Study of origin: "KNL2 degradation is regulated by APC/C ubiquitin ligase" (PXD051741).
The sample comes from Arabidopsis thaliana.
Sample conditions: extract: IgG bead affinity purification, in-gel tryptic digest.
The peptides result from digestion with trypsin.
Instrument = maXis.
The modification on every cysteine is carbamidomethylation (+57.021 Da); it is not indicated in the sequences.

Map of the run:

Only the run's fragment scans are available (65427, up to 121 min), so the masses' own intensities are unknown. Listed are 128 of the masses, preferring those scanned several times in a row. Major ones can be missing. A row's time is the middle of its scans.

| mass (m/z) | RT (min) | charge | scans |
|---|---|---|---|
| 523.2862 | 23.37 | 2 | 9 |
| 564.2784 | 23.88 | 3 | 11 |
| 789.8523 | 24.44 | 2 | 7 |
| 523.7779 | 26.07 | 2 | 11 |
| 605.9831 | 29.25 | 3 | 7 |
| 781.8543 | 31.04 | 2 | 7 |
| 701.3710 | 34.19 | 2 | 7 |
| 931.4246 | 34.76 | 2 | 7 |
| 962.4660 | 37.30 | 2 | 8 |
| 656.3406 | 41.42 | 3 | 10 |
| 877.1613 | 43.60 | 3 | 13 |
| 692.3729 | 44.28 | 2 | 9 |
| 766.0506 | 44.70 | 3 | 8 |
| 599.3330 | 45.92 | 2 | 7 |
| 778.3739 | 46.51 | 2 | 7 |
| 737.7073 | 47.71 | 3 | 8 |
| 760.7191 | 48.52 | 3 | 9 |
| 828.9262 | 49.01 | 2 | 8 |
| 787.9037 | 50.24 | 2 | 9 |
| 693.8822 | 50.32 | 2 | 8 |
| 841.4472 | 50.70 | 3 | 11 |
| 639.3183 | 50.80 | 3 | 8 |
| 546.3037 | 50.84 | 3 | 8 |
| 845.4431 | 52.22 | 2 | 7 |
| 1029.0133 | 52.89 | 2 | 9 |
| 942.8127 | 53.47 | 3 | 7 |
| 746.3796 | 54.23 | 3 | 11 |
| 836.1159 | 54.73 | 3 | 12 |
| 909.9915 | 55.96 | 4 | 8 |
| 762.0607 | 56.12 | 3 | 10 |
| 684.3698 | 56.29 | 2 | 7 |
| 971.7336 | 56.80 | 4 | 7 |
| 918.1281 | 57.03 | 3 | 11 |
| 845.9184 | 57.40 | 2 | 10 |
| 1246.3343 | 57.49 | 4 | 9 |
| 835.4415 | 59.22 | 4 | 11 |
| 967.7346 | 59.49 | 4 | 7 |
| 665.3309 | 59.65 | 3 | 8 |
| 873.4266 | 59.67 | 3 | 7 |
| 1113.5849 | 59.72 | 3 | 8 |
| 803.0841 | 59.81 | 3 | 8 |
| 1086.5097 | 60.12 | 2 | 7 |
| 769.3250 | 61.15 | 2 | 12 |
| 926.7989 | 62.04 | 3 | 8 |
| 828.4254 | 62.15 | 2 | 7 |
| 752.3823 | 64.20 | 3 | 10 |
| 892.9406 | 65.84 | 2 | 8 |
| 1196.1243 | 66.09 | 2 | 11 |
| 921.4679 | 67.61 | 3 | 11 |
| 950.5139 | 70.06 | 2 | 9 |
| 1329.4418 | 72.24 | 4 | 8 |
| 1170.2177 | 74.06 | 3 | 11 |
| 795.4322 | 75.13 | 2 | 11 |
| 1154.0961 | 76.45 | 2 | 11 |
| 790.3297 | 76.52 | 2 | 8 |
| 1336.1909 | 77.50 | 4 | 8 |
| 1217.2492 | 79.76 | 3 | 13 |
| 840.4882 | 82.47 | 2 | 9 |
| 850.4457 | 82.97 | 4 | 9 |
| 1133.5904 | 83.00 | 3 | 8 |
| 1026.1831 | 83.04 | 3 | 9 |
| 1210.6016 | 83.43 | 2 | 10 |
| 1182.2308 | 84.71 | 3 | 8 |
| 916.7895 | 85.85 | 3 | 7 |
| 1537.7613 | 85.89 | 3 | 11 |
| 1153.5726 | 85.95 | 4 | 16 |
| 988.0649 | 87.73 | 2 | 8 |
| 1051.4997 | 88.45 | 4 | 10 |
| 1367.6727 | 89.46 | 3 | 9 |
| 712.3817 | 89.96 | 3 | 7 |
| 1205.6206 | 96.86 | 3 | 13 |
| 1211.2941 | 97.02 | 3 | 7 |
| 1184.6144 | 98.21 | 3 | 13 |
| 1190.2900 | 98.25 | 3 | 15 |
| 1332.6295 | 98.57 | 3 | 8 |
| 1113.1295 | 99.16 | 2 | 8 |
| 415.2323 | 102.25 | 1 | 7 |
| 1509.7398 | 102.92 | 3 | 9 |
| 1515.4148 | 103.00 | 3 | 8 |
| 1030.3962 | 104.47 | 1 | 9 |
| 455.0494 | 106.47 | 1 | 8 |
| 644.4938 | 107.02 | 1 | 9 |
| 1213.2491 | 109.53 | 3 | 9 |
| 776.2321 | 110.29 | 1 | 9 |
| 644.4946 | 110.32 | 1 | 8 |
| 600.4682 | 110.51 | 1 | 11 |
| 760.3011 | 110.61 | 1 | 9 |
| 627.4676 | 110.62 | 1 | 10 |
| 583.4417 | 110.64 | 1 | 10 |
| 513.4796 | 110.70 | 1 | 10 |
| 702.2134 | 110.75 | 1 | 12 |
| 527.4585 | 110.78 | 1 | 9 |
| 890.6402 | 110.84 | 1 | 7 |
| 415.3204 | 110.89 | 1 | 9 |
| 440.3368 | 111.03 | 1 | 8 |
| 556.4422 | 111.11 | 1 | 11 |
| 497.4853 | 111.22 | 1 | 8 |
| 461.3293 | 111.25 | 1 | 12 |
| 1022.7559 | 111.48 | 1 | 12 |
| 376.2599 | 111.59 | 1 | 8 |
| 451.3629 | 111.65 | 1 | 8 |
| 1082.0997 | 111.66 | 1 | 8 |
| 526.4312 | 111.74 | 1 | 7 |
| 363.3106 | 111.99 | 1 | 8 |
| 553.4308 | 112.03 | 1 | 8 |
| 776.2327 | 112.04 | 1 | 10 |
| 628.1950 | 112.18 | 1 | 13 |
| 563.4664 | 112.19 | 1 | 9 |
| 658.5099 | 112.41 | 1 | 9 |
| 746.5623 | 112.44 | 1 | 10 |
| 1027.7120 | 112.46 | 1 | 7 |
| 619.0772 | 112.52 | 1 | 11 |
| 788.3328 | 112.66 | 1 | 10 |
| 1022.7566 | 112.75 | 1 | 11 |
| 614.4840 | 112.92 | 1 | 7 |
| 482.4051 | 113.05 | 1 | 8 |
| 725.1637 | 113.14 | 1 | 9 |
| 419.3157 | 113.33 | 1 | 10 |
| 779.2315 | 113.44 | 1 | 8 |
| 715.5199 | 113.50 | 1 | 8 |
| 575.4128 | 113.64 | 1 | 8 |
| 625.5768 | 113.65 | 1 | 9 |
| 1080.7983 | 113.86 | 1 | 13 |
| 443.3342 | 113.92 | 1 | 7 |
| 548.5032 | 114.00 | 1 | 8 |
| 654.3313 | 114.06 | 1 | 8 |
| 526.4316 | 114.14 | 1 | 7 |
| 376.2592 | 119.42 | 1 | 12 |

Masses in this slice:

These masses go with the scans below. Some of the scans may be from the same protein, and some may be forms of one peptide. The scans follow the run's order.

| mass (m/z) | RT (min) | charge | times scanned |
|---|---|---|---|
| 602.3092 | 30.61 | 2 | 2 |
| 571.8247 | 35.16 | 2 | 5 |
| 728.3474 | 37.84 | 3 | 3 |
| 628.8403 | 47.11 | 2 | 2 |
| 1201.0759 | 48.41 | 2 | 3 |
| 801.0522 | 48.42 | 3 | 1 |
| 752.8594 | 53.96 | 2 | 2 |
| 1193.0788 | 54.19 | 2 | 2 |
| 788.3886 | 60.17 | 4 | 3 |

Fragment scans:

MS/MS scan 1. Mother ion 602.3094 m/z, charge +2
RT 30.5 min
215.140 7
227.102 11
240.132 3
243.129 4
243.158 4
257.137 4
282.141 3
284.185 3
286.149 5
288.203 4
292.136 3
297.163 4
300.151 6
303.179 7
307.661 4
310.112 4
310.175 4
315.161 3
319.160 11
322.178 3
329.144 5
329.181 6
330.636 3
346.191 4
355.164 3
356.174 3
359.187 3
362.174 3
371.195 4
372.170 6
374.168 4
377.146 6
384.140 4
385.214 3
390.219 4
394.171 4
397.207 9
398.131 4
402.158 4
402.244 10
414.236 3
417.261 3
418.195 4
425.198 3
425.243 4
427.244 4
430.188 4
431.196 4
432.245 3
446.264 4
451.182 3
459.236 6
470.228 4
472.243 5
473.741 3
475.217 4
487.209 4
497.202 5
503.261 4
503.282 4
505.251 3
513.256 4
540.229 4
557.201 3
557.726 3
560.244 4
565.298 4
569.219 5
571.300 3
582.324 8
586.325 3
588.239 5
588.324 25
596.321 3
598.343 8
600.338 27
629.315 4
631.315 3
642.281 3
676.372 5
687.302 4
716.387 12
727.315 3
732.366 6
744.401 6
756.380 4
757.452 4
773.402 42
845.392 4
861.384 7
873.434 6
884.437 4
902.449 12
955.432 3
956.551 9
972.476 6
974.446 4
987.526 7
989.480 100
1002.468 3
Peak identities:
  303.179 y2+
  402.244 y3+
  588.324 y4+
  716.387 y5+
  773.402 y6+
  902.449 y7+
  989.480 y8+
  215.140 b2+
  286.149 y2-NH3+
  385.214 y3-NH3+
  571.300 y4-NH3+
  756.380 y6-NH3+
  884.437 y7-H2O+
  470.228 b5-H2O+
Candidates, best first: {"TLSEGQWVQR": 0.99}
From: Non-lysosomal glucosylceramidase (C24_LOCUS25065, A0A5S9YEW5)

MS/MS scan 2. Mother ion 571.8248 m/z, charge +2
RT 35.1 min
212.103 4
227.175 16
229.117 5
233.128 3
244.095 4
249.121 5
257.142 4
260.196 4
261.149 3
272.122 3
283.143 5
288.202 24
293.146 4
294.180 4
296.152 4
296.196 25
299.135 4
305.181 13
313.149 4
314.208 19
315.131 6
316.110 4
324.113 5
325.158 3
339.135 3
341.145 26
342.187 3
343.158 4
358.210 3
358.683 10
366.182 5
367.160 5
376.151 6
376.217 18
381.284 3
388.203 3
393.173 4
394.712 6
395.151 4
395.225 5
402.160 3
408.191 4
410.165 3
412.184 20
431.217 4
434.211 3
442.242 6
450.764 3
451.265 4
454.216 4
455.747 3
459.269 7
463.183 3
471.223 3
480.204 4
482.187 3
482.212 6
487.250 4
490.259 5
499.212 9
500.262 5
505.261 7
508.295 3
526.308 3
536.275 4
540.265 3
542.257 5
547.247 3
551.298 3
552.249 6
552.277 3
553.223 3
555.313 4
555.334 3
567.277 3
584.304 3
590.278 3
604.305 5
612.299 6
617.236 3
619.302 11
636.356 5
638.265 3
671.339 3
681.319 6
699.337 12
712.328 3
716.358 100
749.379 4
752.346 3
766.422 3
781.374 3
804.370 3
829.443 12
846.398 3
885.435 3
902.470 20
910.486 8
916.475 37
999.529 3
Peak identities:
  305.181 y3+
  376.217 y4+
  505.261 y5+
  619.302 y6+
  716.358 y7+
  358.683 y7++
  829.443 y8+
  916.475 y9+
  227.175 b2+
  314.208 b3+
  358.210 y4-H2O+
  487.250 y5-H2O+
  699.337 y7-NH3+
  296.196 b3-H2O+
  212.103 int. PN
  315.131 int. NEA
  341.145 int. PNE
  402.160 int. NEAS
  412.184 int. PNEA
  499.212 int. PNEAS
Candidates, best first: {"LLSLPNEASAK": 0.99}
From: Non-lysosomal glucosylceramidase (C24_LOCUS25065, A0A5S9YEW5)

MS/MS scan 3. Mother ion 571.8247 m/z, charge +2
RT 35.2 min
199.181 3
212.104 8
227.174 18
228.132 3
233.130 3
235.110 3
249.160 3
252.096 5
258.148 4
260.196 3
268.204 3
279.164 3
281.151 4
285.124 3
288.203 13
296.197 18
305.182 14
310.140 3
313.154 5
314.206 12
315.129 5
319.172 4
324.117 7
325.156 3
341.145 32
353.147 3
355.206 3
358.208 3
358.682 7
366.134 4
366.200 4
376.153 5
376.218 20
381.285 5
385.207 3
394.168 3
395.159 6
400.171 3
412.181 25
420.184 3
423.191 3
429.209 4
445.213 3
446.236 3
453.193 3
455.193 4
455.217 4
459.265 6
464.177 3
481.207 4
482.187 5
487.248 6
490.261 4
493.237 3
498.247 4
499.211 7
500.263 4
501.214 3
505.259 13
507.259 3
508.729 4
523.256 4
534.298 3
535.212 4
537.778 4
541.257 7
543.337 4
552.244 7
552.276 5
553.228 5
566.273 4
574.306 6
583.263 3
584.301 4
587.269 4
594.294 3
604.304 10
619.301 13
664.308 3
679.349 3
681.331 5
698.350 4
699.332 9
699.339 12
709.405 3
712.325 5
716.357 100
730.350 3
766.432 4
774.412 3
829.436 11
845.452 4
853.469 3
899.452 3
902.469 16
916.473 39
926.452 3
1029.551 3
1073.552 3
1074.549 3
The same precursor as scan 2 and at about the same time. The peaks in common include that scan's y3+, y4+, y5+, y6+, y7+, y7++, y8+ and y9+.
Peak identities:
  305.182 y3+
  376.218 y4+
  505.259 y5+
  619.301 y6+
  716.357 y7+
  358.682 y7++
  829.436 y8+
  916.473 y9+
  1029.551 y10+
  227.174 b2+
  314.206 b3+
  358.208 y4-H2O+
  487.248 y5-H2O+
  698.350 y7-H2O+
  699.332 y7-NH3+
  899.452 y9-NH3+
  296.197 b3-H2O+
  199.181 a2+
  212.104 int. PN
  315.129 int. NEA
  341.145 int. PNE
  412.181 int. PNEA
  499.211 int. PNEAS
Candidates, best first: {"LLSLPNEASAK": 0.99}
From: Non-lysosomal glucosylceramidase (C24_LOCUS25065, A0A5S9YEW5)

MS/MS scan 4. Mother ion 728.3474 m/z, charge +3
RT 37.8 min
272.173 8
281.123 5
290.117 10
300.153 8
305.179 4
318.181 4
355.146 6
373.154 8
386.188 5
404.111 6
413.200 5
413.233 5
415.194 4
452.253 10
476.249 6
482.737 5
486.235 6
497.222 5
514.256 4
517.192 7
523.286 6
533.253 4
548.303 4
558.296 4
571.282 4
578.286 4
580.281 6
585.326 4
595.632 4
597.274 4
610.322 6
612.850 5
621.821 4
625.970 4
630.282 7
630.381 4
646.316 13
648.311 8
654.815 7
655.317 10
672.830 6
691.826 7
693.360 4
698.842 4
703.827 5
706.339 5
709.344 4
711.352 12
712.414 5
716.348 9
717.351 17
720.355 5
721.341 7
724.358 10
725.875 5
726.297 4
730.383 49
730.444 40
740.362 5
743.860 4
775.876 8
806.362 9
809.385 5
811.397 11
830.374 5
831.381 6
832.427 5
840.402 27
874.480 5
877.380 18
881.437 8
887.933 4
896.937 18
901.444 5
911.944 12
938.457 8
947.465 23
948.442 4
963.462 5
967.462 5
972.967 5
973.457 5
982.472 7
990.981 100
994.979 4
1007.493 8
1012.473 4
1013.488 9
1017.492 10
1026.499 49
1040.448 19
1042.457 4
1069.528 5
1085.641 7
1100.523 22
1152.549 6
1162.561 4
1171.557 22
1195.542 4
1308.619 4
Peak identities:
  305.179 y3+
  452.253 y4+
  523.286 y5+
  610.322 y6+
  724.358 y7+
  811.397 y8+
  1013.488 y10+
  1100.523 y11+
  1171.557 y12+
  1308.619 y13+
  654.815 y13++
  711.352 y14++
  775.876 y15++
  840.402 y16++
  896.937 y17++
  947.465 y18++
  990.981 y19++
  1026.499 y20++
  290.117 b3+
  1012.473 b9+
  706.339 y7-H2O+
  831.381 y16-H2O++
  887.933 y17-H2O++
  938.457 y18-H2O++
  982.472 y19-NH3++
  1017.492 y20-H2O++
  373.154 b4-H2O+
  486.235 b5-H2O+
  533.253 b10-H2O++
  1152.549 b11-H2O+
  721.341 b14-H2O++
  655.317 y13++ 13C
Candidates, best first: {"MASTLEELHASTTSNSAFGTK": 0.99}
From: Non-lysosomal glucosylceramidase (C24_LOCUS25065, A0A5S9YEW5)

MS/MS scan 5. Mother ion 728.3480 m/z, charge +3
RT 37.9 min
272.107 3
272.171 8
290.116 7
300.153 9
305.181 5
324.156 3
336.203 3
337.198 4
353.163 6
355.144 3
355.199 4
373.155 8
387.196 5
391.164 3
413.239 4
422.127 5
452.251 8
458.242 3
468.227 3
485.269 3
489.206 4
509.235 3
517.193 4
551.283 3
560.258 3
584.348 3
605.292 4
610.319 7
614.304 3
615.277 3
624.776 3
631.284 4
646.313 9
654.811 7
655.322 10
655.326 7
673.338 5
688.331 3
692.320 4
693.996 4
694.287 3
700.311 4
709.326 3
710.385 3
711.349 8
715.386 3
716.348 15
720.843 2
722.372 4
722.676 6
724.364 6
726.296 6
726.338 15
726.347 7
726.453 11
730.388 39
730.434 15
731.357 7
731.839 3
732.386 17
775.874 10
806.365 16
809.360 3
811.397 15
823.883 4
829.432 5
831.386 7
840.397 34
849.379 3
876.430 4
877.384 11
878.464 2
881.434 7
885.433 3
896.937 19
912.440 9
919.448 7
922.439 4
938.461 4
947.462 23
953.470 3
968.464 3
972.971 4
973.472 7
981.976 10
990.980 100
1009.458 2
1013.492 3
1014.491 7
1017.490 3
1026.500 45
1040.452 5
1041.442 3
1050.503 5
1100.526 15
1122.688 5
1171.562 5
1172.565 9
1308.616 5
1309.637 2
Same precursor as scan 4 and at about the same time. Recurring here: scan 4's y13++, y14++, y15++, y16++, y17++, y18++, y19++ and y20++.
Peak identities:
  305.181 y3+
  452.251 y4+
  610.319 y6+
  724.364 y7+
  811.397 y8+
  912.440 y9+
  1013.492 y10+
  1100.526 y11+
  1171.562 y12+
  1308.616 y13+
  654.811 y13++
  711.349 y14++
  775.874 y15++
  840.397 y16++
  896.937 y17++
  947.462 y18++
  990.980 y19++
  1026.500 y20++
  290.116 b3+
  391.164 b4+
  831.386 y16-H2O++
  938.461 y18-H2O++
  981.976 y19-H2O++
  1017.490 y20-H2O++
  272.107 b3-H2O+
  373.155 b4-H2O+
  615.277 b6-H2O+
  722.676 parent-NH3+++
  509.235 int. EELH
Candidates, best first: {"MASTLEELHASTTSNSAFGTK": 0.99}
From: Non-lysosomal glucosylceramidase (C24_LOCUS25065, A0A5S9YEW5)

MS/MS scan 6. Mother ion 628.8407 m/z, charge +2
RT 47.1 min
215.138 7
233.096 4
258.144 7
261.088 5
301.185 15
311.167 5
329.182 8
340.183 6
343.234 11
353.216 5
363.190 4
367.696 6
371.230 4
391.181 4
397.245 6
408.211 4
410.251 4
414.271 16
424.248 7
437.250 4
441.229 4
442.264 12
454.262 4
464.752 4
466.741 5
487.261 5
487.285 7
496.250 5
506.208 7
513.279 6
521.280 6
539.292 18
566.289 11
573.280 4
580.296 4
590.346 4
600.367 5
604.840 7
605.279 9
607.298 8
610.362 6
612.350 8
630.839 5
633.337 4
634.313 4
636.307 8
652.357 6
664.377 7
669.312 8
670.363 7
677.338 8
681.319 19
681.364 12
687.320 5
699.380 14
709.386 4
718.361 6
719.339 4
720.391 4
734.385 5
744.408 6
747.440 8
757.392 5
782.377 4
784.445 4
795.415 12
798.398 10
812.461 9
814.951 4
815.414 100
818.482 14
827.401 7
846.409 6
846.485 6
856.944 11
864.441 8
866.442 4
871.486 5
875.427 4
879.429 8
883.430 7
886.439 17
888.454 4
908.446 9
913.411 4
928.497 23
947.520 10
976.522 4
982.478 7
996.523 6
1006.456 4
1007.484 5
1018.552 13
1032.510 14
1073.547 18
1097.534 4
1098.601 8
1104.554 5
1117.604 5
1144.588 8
Peak identities:
  391.181 y3+
  506.208 y4+
  605.279 y5+
  718.361 y6+
  815.414 y7+
  408.211 y7++
  928.497 y8+
  464.752 y8++
  1098.601 y10+
  329.182 b4+
  442.264 b5+
  311.167 b4-H2O+
  301.185 a4+
  414.271 a5+
  258.144 int. SGL
  371.230 int. SGLL
  669.312 int. PIVDED
Candidates, best first: {"ASGLLPIVDEDK": 0.99}
From: Non-lysosomal glucosylceramidase (C24_LOCUS25065, A0A5S9YEW5)

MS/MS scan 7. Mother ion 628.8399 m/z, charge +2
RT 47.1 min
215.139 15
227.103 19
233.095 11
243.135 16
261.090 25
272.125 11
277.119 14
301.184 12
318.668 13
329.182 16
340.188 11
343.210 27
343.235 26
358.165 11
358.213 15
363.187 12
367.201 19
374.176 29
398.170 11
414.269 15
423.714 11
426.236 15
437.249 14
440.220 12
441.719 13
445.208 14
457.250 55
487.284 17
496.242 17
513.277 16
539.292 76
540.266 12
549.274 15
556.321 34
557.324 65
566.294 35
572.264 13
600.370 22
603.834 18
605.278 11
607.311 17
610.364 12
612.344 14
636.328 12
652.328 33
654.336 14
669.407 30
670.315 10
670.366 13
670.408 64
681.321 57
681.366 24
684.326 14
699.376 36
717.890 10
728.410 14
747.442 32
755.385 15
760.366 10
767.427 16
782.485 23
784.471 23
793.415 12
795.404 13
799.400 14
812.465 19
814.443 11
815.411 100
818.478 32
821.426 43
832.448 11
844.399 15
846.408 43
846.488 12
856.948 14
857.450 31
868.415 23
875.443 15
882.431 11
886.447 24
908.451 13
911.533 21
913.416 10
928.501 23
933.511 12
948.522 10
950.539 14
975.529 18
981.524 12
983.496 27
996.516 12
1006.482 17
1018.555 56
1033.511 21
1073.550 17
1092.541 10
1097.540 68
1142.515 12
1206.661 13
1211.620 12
The same precursor as scan 6 and at about the same time. Shared peaks include that scan's b4+, y5+, y7+ and y8+.
Peak identities:
  605.278 y5+
  815.411 y7+
  928.501 y8+
  329.182 b4+
  1092.541 b11-H2O+
Candidates, best first: {"ASGLLPIVDEDK": 0.90}
From: Non-lysosomal glucosylceramidase (C24_LOCUS25065, A0A5S9YEW5)

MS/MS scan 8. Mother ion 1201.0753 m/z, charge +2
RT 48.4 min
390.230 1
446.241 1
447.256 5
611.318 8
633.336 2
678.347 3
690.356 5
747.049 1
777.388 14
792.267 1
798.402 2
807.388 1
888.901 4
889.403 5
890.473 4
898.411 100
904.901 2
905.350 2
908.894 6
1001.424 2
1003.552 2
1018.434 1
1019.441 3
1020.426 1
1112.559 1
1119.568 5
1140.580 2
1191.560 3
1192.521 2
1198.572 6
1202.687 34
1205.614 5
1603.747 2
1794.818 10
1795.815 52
Peak identities:
  678.347 y6+
  807.388 y7+
  1603.747 y14+
  798.402 b7+
Candidates, best first: {"QEQLGLEPEQEAELEPSSLM[+15.9949]K": 0.60, "another sequence or form": 0.40}
From: Non-lysosomal glucosylceramidase (C24_LOCUS25065, A0A5S9YEW5), if the peptide is right

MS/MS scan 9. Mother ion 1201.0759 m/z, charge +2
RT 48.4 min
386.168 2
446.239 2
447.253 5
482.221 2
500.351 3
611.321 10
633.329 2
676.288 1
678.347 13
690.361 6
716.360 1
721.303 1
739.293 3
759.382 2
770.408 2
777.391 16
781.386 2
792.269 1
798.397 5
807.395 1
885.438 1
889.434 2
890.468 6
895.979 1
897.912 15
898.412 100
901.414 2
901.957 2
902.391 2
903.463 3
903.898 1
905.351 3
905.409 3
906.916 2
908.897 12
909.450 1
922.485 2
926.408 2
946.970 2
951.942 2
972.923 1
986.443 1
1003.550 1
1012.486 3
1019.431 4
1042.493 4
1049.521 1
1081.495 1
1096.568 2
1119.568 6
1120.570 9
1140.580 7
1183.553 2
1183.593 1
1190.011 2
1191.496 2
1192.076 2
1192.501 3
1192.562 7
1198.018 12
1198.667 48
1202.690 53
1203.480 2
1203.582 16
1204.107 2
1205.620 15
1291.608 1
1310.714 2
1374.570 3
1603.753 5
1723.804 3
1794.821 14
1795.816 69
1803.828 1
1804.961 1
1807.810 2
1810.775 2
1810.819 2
Peak identities:
  678.347 y6+
  807.395 y7+
  1049.521 y9+
  1120.570 y10+
  1603.753 y14+
  951.942 y17++
  386.168 b3+
  798.397 b7+
  1723.804 b15+
  903.463 y8-NH3+
  482.221 b4-NH3+
  781.386 b7-NH3+
  1803.828 b16-NH3+
  770.408 a7+
  1192.076 parent-H2O++
  1192.562 parent-NH3++
Candidates, best first: {"QEQLGLEPEQEAELEPSSLM[+15.9949]K": 0.90}
From: Non-lysosomal glucosylceramidase (C24_LOCUS25065, A0A5S9YEW5)

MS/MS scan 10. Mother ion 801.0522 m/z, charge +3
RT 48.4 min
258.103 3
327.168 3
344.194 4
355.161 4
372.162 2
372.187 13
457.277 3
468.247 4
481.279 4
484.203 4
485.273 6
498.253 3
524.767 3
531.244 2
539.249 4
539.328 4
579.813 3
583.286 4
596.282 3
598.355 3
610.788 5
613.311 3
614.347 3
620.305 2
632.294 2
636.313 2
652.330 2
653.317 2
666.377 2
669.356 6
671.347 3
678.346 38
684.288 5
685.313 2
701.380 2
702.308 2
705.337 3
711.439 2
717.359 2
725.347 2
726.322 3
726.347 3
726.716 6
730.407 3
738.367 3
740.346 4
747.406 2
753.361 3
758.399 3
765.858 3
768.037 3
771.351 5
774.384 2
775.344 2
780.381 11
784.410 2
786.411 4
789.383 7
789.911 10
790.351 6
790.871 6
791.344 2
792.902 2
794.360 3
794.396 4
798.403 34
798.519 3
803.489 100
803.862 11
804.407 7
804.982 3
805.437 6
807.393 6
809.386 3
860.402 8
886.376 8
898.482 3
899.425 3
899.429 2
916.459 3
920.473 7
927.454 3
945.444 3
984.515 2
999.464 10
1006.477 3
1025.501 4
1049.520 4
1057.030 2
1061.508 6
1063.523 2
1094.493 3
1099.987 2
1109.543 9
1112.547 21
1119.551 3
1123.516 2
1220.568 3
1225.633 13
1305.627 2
The same neutral mass as scan 9, in a different charge state and at about the same time. Recurring here: that scan's b7+, y6+, y7+ and y9+.
Peak identities:
  678.346 y6+
  807.393 y7+
  920.473 y8+
  1049.520 y9+
  669.356 b6+
  798.403 b7+
  614.347 y6-CH4SO+
  789.383 y7-H2O+
  1063.523 y19-H2O++
  539.249 b5-NH3+
  652.330 b6-NH3+
  780.381 b7-H2O+
  1006.477 b9-H2O+
  355.161 int. PEQ
  484.203 int. EPEQ
  684.288 int. PEQEAE
Candidates, best first: {"QEQLGLEPEQEAELEPSSLM[+15.9949]K": 0.90}
From: Non-lysosomal glucosylceramidase (C24_LOCUS25065, A0A5S9YEW5)

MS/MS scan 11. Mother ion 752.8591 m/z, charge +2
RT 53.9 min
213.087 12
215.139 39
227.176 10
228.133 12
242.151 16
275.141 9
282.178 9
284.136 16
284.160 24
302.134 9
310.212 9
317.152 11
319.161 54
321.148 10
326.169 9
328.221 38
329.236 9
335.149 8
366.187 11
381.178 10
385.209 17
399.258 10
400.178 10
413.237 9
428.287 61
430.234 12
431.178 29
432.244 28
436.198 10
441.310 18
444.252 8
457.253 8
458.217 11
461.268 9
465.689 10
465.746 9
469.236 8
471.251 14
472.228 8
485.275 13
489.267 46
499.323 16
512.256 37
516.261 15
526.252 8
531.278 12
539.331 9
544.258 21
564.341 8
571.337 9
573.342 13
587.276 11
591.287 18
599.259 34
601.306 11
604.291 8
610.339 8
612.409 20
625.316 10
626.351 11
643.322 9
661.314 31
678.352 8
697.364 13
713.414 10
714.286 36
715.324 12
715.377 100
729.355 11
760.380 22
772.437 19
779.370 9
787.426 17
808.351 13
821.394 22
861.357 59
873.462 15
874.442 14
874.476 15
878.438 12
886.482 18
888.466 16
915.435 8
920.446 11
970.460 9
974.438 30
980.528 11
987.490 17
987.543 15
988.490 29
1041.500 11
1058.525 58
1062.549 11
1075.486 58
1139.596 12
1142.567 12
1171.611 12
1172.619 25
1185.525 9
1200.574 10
Peak identities:
  335.149 y2+
  436.198 y3+
  599.259 y4+
  714.286 y5+
  861.357 y6+
  431.178 y6++
  974.438 y7+
  1075.486 y8+
  430.234 b4+
  531.278 b5+
  1185.525 y9-H2O+
  284.160 b3-H2O+
  626.351 b6-H2O+
Candidates, best first: {"STLQTLFDYTCR": 0.99}
From: Non-lysosomal glucosylceramidase (C24_LOCUS25065, A0A5S9YEW5)

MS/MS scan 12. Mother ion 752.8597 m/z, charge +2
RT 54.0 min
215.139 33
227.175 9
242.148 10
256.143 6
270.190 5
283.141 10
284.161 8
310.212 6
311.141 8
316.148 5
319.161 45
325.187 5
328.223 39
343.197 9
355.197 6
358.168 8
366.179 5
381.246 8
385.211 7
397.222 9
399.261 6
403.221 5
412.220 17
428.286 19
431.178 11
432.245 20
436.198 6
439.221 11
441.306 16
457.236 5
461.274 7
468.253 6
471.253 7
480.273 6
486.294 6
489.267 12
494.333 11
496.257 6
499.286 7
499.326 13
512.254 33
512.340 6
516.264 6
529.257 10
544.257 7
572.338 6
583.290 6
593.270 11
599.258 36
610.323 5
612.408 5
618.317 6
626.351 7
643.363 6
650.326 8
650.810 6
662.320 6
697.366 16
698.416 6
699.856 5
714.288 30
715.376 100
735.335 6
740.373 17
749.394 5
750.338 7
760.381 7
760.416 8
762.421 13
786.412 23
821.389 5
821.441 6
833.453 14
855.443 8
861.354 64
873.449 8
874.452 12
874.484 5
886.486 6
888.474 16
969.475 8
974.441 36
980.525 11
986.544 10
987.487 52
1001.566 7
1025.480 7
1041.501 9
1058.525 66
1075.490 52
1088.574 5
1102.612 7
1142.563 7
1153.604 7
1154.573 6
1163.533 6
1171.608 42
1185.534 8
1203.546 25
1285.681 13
The same precursor as scan 11 and at about the same time. The peaks in common include scan 11's y3+, y4+, y5+, y6+, y6++, y7+ and y8+.
Peak identities:
  436.198 y3+
  599.258 y4+
  714.288 y5+
  861.354 y6+
  431.178 y6++
  974.441 y7+
  1075.490 y8+
  1203.546 y9+
  1185.534 y9-H2O+
  593.270 y9-H2O++
  284.161 b3-H2O+
  412.220 b4-H2O+
  626.351 b6-H2O+
  325.187 int. TLQ-H2O
  343.197 int. TLQ
Candidates, best first: {"STLQTLFDYTCR": 0.99}
From: Non-lysosomal glucosylceramidase (C24_LOCUS25065, A0A5S9YEW5)

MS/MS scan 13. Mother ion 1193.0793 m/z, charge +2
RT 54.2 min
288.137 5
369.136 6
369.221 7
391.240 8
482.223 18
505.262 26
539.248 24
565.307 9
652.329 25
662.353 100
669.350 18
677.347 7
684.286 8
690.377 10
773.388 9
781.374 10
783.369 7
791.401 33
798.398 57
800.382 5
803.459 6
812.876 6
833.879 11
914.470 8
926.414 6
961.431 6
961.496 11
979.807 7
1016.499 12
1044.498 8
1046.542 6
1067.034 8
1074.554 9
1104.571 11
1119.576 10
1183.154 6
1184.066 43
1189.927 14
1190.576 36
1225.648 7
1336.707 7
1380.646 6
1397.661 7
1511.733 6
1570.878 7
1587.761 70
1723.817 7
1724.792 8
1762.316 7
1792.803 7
Against scan 10, the neutral mass is about 15.99 Da lighter. Recurring here: scan 10's b6+ and b7+. Shifted by that mass: scan 10's y6+ to 662.353, y7+ to 791.401.
Peak identities:
  391.240 y3+
  565.307 y5+
  662.353 y6+
  791.401 y7+
  1104.571 y10+
  1587.761 y14+
  669.350 b6+
  798.398 b7+
  1723.817 b15+
  773.388 y7-H2O+
  1016.499 y9-NH3+
  369.136 b3-NH3+
  482.223 b4-NH3+
  539.248 b5-NH3+
  652.329 b6-NH3+
  781.374 b7-NH3+
  1184.066 parent-H2O++
  684.286 int. PEQEAE
Candidates, best first: {"QEQLGLEPEQEAELEPSSLMK": 0.90}
From: Non-lysosomal glucosylceramidase (C24_LOCUS25065, A0A5S9YEW5)

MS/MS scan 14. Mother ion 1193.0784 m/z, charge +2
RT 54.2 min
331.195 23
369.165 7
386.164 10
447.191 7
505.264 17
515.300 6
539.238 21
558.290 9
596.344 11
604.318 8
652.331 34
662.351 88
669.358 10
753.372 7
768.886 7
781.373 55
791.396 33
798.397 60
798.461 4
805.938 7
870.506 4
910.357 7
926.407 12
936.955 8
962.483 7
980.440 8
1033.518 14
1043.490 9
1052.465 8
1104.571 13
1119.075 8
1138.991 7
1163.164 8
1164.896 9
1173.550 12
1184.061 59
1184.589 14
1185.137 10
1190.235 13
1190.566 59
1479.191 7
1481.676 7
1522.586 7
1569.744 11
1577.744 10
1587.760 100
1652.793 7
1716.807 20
The same precursor as scan 13 and at about the same time. Recurring here: that scan's b6+, b7+, y6+, y7+, y10+ and y14+.
Peak identities:
  662.351 y6+
  791.396 y7+
  1033.518 y9+
  1104.571 y10+
  1587.760 y14+
  1716.807 y15+
  386.164 b3+
  669.358 b6+
  798.397 b7+
  1481.676 b13+
  1569.744 y14-H2O+
  539.238 b5-NH3+
  652.331 b6-NH3+
  781.373 b7-NH3+
  1577.744 b14-NH3+
  1184.061 parent-H2O++
  1184.589 parent-NH3++
Candidates, best first: {"QEQLGLEPEQEAELEPSSLMK": 0.90}
From: Non-lysosomal glucosylceramidase (C24_LOCUS25065, A0A5S9YEW5)

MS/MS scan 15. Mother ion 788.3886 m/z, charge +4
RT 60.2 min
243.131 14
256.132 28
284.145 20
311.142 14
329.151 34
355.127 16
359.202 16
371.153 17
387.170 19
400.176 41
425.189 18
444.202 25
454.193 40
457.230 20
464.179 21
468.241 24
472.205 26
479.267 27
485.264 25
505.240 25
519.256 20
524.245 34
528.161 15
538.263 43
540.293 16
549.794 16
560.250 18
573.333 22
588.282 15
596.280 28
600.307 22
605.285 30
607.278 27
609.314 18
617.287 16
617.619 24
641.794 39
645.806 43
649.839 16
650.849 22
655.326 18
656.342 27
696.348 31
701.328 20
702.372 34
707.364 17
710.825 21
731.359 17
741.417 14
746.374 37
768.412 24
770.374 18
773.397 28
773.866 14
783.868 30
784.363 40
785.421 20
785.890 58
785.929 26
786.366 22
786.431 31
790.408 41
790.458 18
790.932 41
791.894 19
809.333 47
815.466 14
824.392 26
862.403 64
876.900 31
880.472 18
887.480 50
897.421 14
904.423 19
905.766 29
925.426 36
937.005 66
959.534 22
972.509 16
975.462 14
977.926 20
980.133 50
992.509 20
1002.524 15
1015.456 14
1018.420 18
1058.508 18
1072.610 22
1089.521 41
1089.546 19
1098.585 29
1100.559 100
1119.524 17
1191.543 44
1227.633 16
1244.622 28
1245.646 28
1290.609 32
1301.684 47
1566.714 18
Peak identities:
  505.240 y4+
  1191.543 y10+
  596.280 y10++
  1290.609 y11+
  645.806 y11++
  1566.714 y13+
  783.868 y13++
  876.900 y14++
  925.426 y15++
  617.287 y15+++
  904.423 y23+++
  980.133 y26+++
  959.534 b10+
  1072.610 b11+
  1301.684 b13+
  1058.508 y9-H2O+
  701.328 y12-H2O++
  617.619 y15+++ 13C
  784.363 y13++ 13C
Candidates, best first: {"VLGAVPHDLGINDPWFEVN[+0.9840]GYTLHNTDR": 0.75, "another sequence or form": 0.25}
From: Non-lysosomal glucosylceramidase (C24_LOCUS25065, A0A5S9YEW5), if the peptide is right

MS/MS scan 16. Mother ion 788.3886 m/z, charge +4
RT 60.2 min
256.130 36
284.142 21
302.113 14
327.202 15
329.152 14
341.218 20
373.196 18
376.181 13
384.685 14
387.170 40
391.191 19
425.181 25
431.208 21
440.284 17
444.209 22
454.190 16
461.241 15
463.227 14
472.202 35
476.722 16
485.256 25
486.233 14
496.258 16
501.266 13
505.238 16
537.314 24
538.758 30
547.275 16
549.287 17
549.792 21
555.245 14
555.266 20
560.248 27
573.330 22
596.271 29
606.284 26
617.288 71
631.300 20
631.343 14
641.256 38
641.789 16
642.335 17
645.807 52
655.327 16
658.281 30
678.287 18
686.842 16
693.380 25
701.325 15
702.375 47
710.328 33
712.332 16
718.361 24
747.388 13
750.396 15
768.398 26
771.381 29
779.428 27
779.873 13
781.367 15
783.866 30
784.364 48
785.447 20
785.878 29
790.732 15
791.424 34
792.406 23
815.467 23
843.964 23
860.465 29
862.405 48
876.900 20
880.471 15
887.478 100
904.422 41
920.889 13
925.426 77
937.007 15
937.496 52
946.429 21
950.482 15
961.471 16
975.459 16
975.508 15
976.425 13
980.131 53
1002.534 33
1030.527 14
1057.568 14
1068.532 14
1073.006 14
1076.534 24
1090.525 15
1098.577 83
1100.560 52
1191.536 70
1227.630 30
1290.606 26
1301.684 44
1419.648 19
Peak identities:
  391.191 y3+
  505.238 y4+
  538.758 y9++
  1191.536 y10+
  596.271 y10++
  1290.606 y11+
  645.807 y11++
  1419.648 y12+
  710.328 y12++
  783.866 y13++
  876.900 y14++
  925.426 y15++
  617.288 y15+++
  904.422 y23+++
  980.131 y26+++
  341.218 b4+
  440.284 b5+
  1301.684 b13+
  701.325 y12-H2O++
  642.335 b13-H2O++
  431.208 int. PWF
  463.227 int. PHDL
  560.248 int. PWFE
  784.364 y13++ 13C
Candidates, best first: {"VLGAVPHDLGINDPWFEVN[+0.9840]GYTLHNTDR": 0.85, "another sequence or form": 0.15}
From: Non-lysosomal glucosylceramidase (C24_LOCUS25065, A0A5S9YEW5)

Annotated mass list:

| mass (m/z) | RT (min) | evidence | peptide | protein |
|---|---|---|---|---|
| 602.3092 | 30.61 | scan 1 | TLSEGQWVQR | Non-lysosomal glucosylceramidase (A0A5S9YEW5) |
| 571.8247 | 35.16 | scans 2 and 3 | LLSLPNEASAK | Non-lysosomal glucosylceramidase (A0A5S9YEW5) |
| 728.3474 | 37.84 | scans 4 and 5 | MASTLEELHASTTSNSAFGTK | Non-lysosomal glucosylceramidase (A0A5S9YEW5) |
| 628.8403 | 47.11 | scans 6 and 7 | ASGLLPIVDEDK | Non-lysosomal glucosylceramidase (A0A5S9YEW5) |
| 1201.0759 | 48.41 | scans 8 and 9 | QEQLGLEPEQEAELEPSSLM[+15.9949]K | Non-lysosomal glucosylceramidase (A0A5S9YEW5) |
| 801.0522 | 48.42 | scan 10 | QEQLGLEPEQEAELEPSSLM[+15.9949]K | Non-lysosomal glucosylceramidase (A0A5S9YEW5) |
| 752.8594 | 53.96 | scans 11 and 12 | STLQTLFDYTCR | Non-lysosomal glucosylceramidase (A0A5S9YEW5) |
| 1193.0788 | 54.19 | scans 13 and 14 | QEQLGLEPEQEAELEPSSLMK | Non-lysosomal glucosylceramidase (A0A5S9YEW5) |
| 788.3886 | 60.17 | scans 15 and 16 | VLGAVPHDLGINDPWFEVN[+0.9840]GYTLHNTDR | Non-lysosomal glucosylceramidase (A0A5S9YEW5) |

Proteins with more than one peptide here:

- Scans 1, 2, 3, 4, 5, 6, 7, 9, 10, 11, 12, 13, 14 and 16: 7 peptides of Non-lysosomal glucosylceramidase (C24_LOCUS25065, A0A5S9YEW5). These scans cover residues 507-527, 592-601, 603-630, 776-787, 909-929 and 940-962 of its 966 residues. Scans 8 and 15 may belong here too.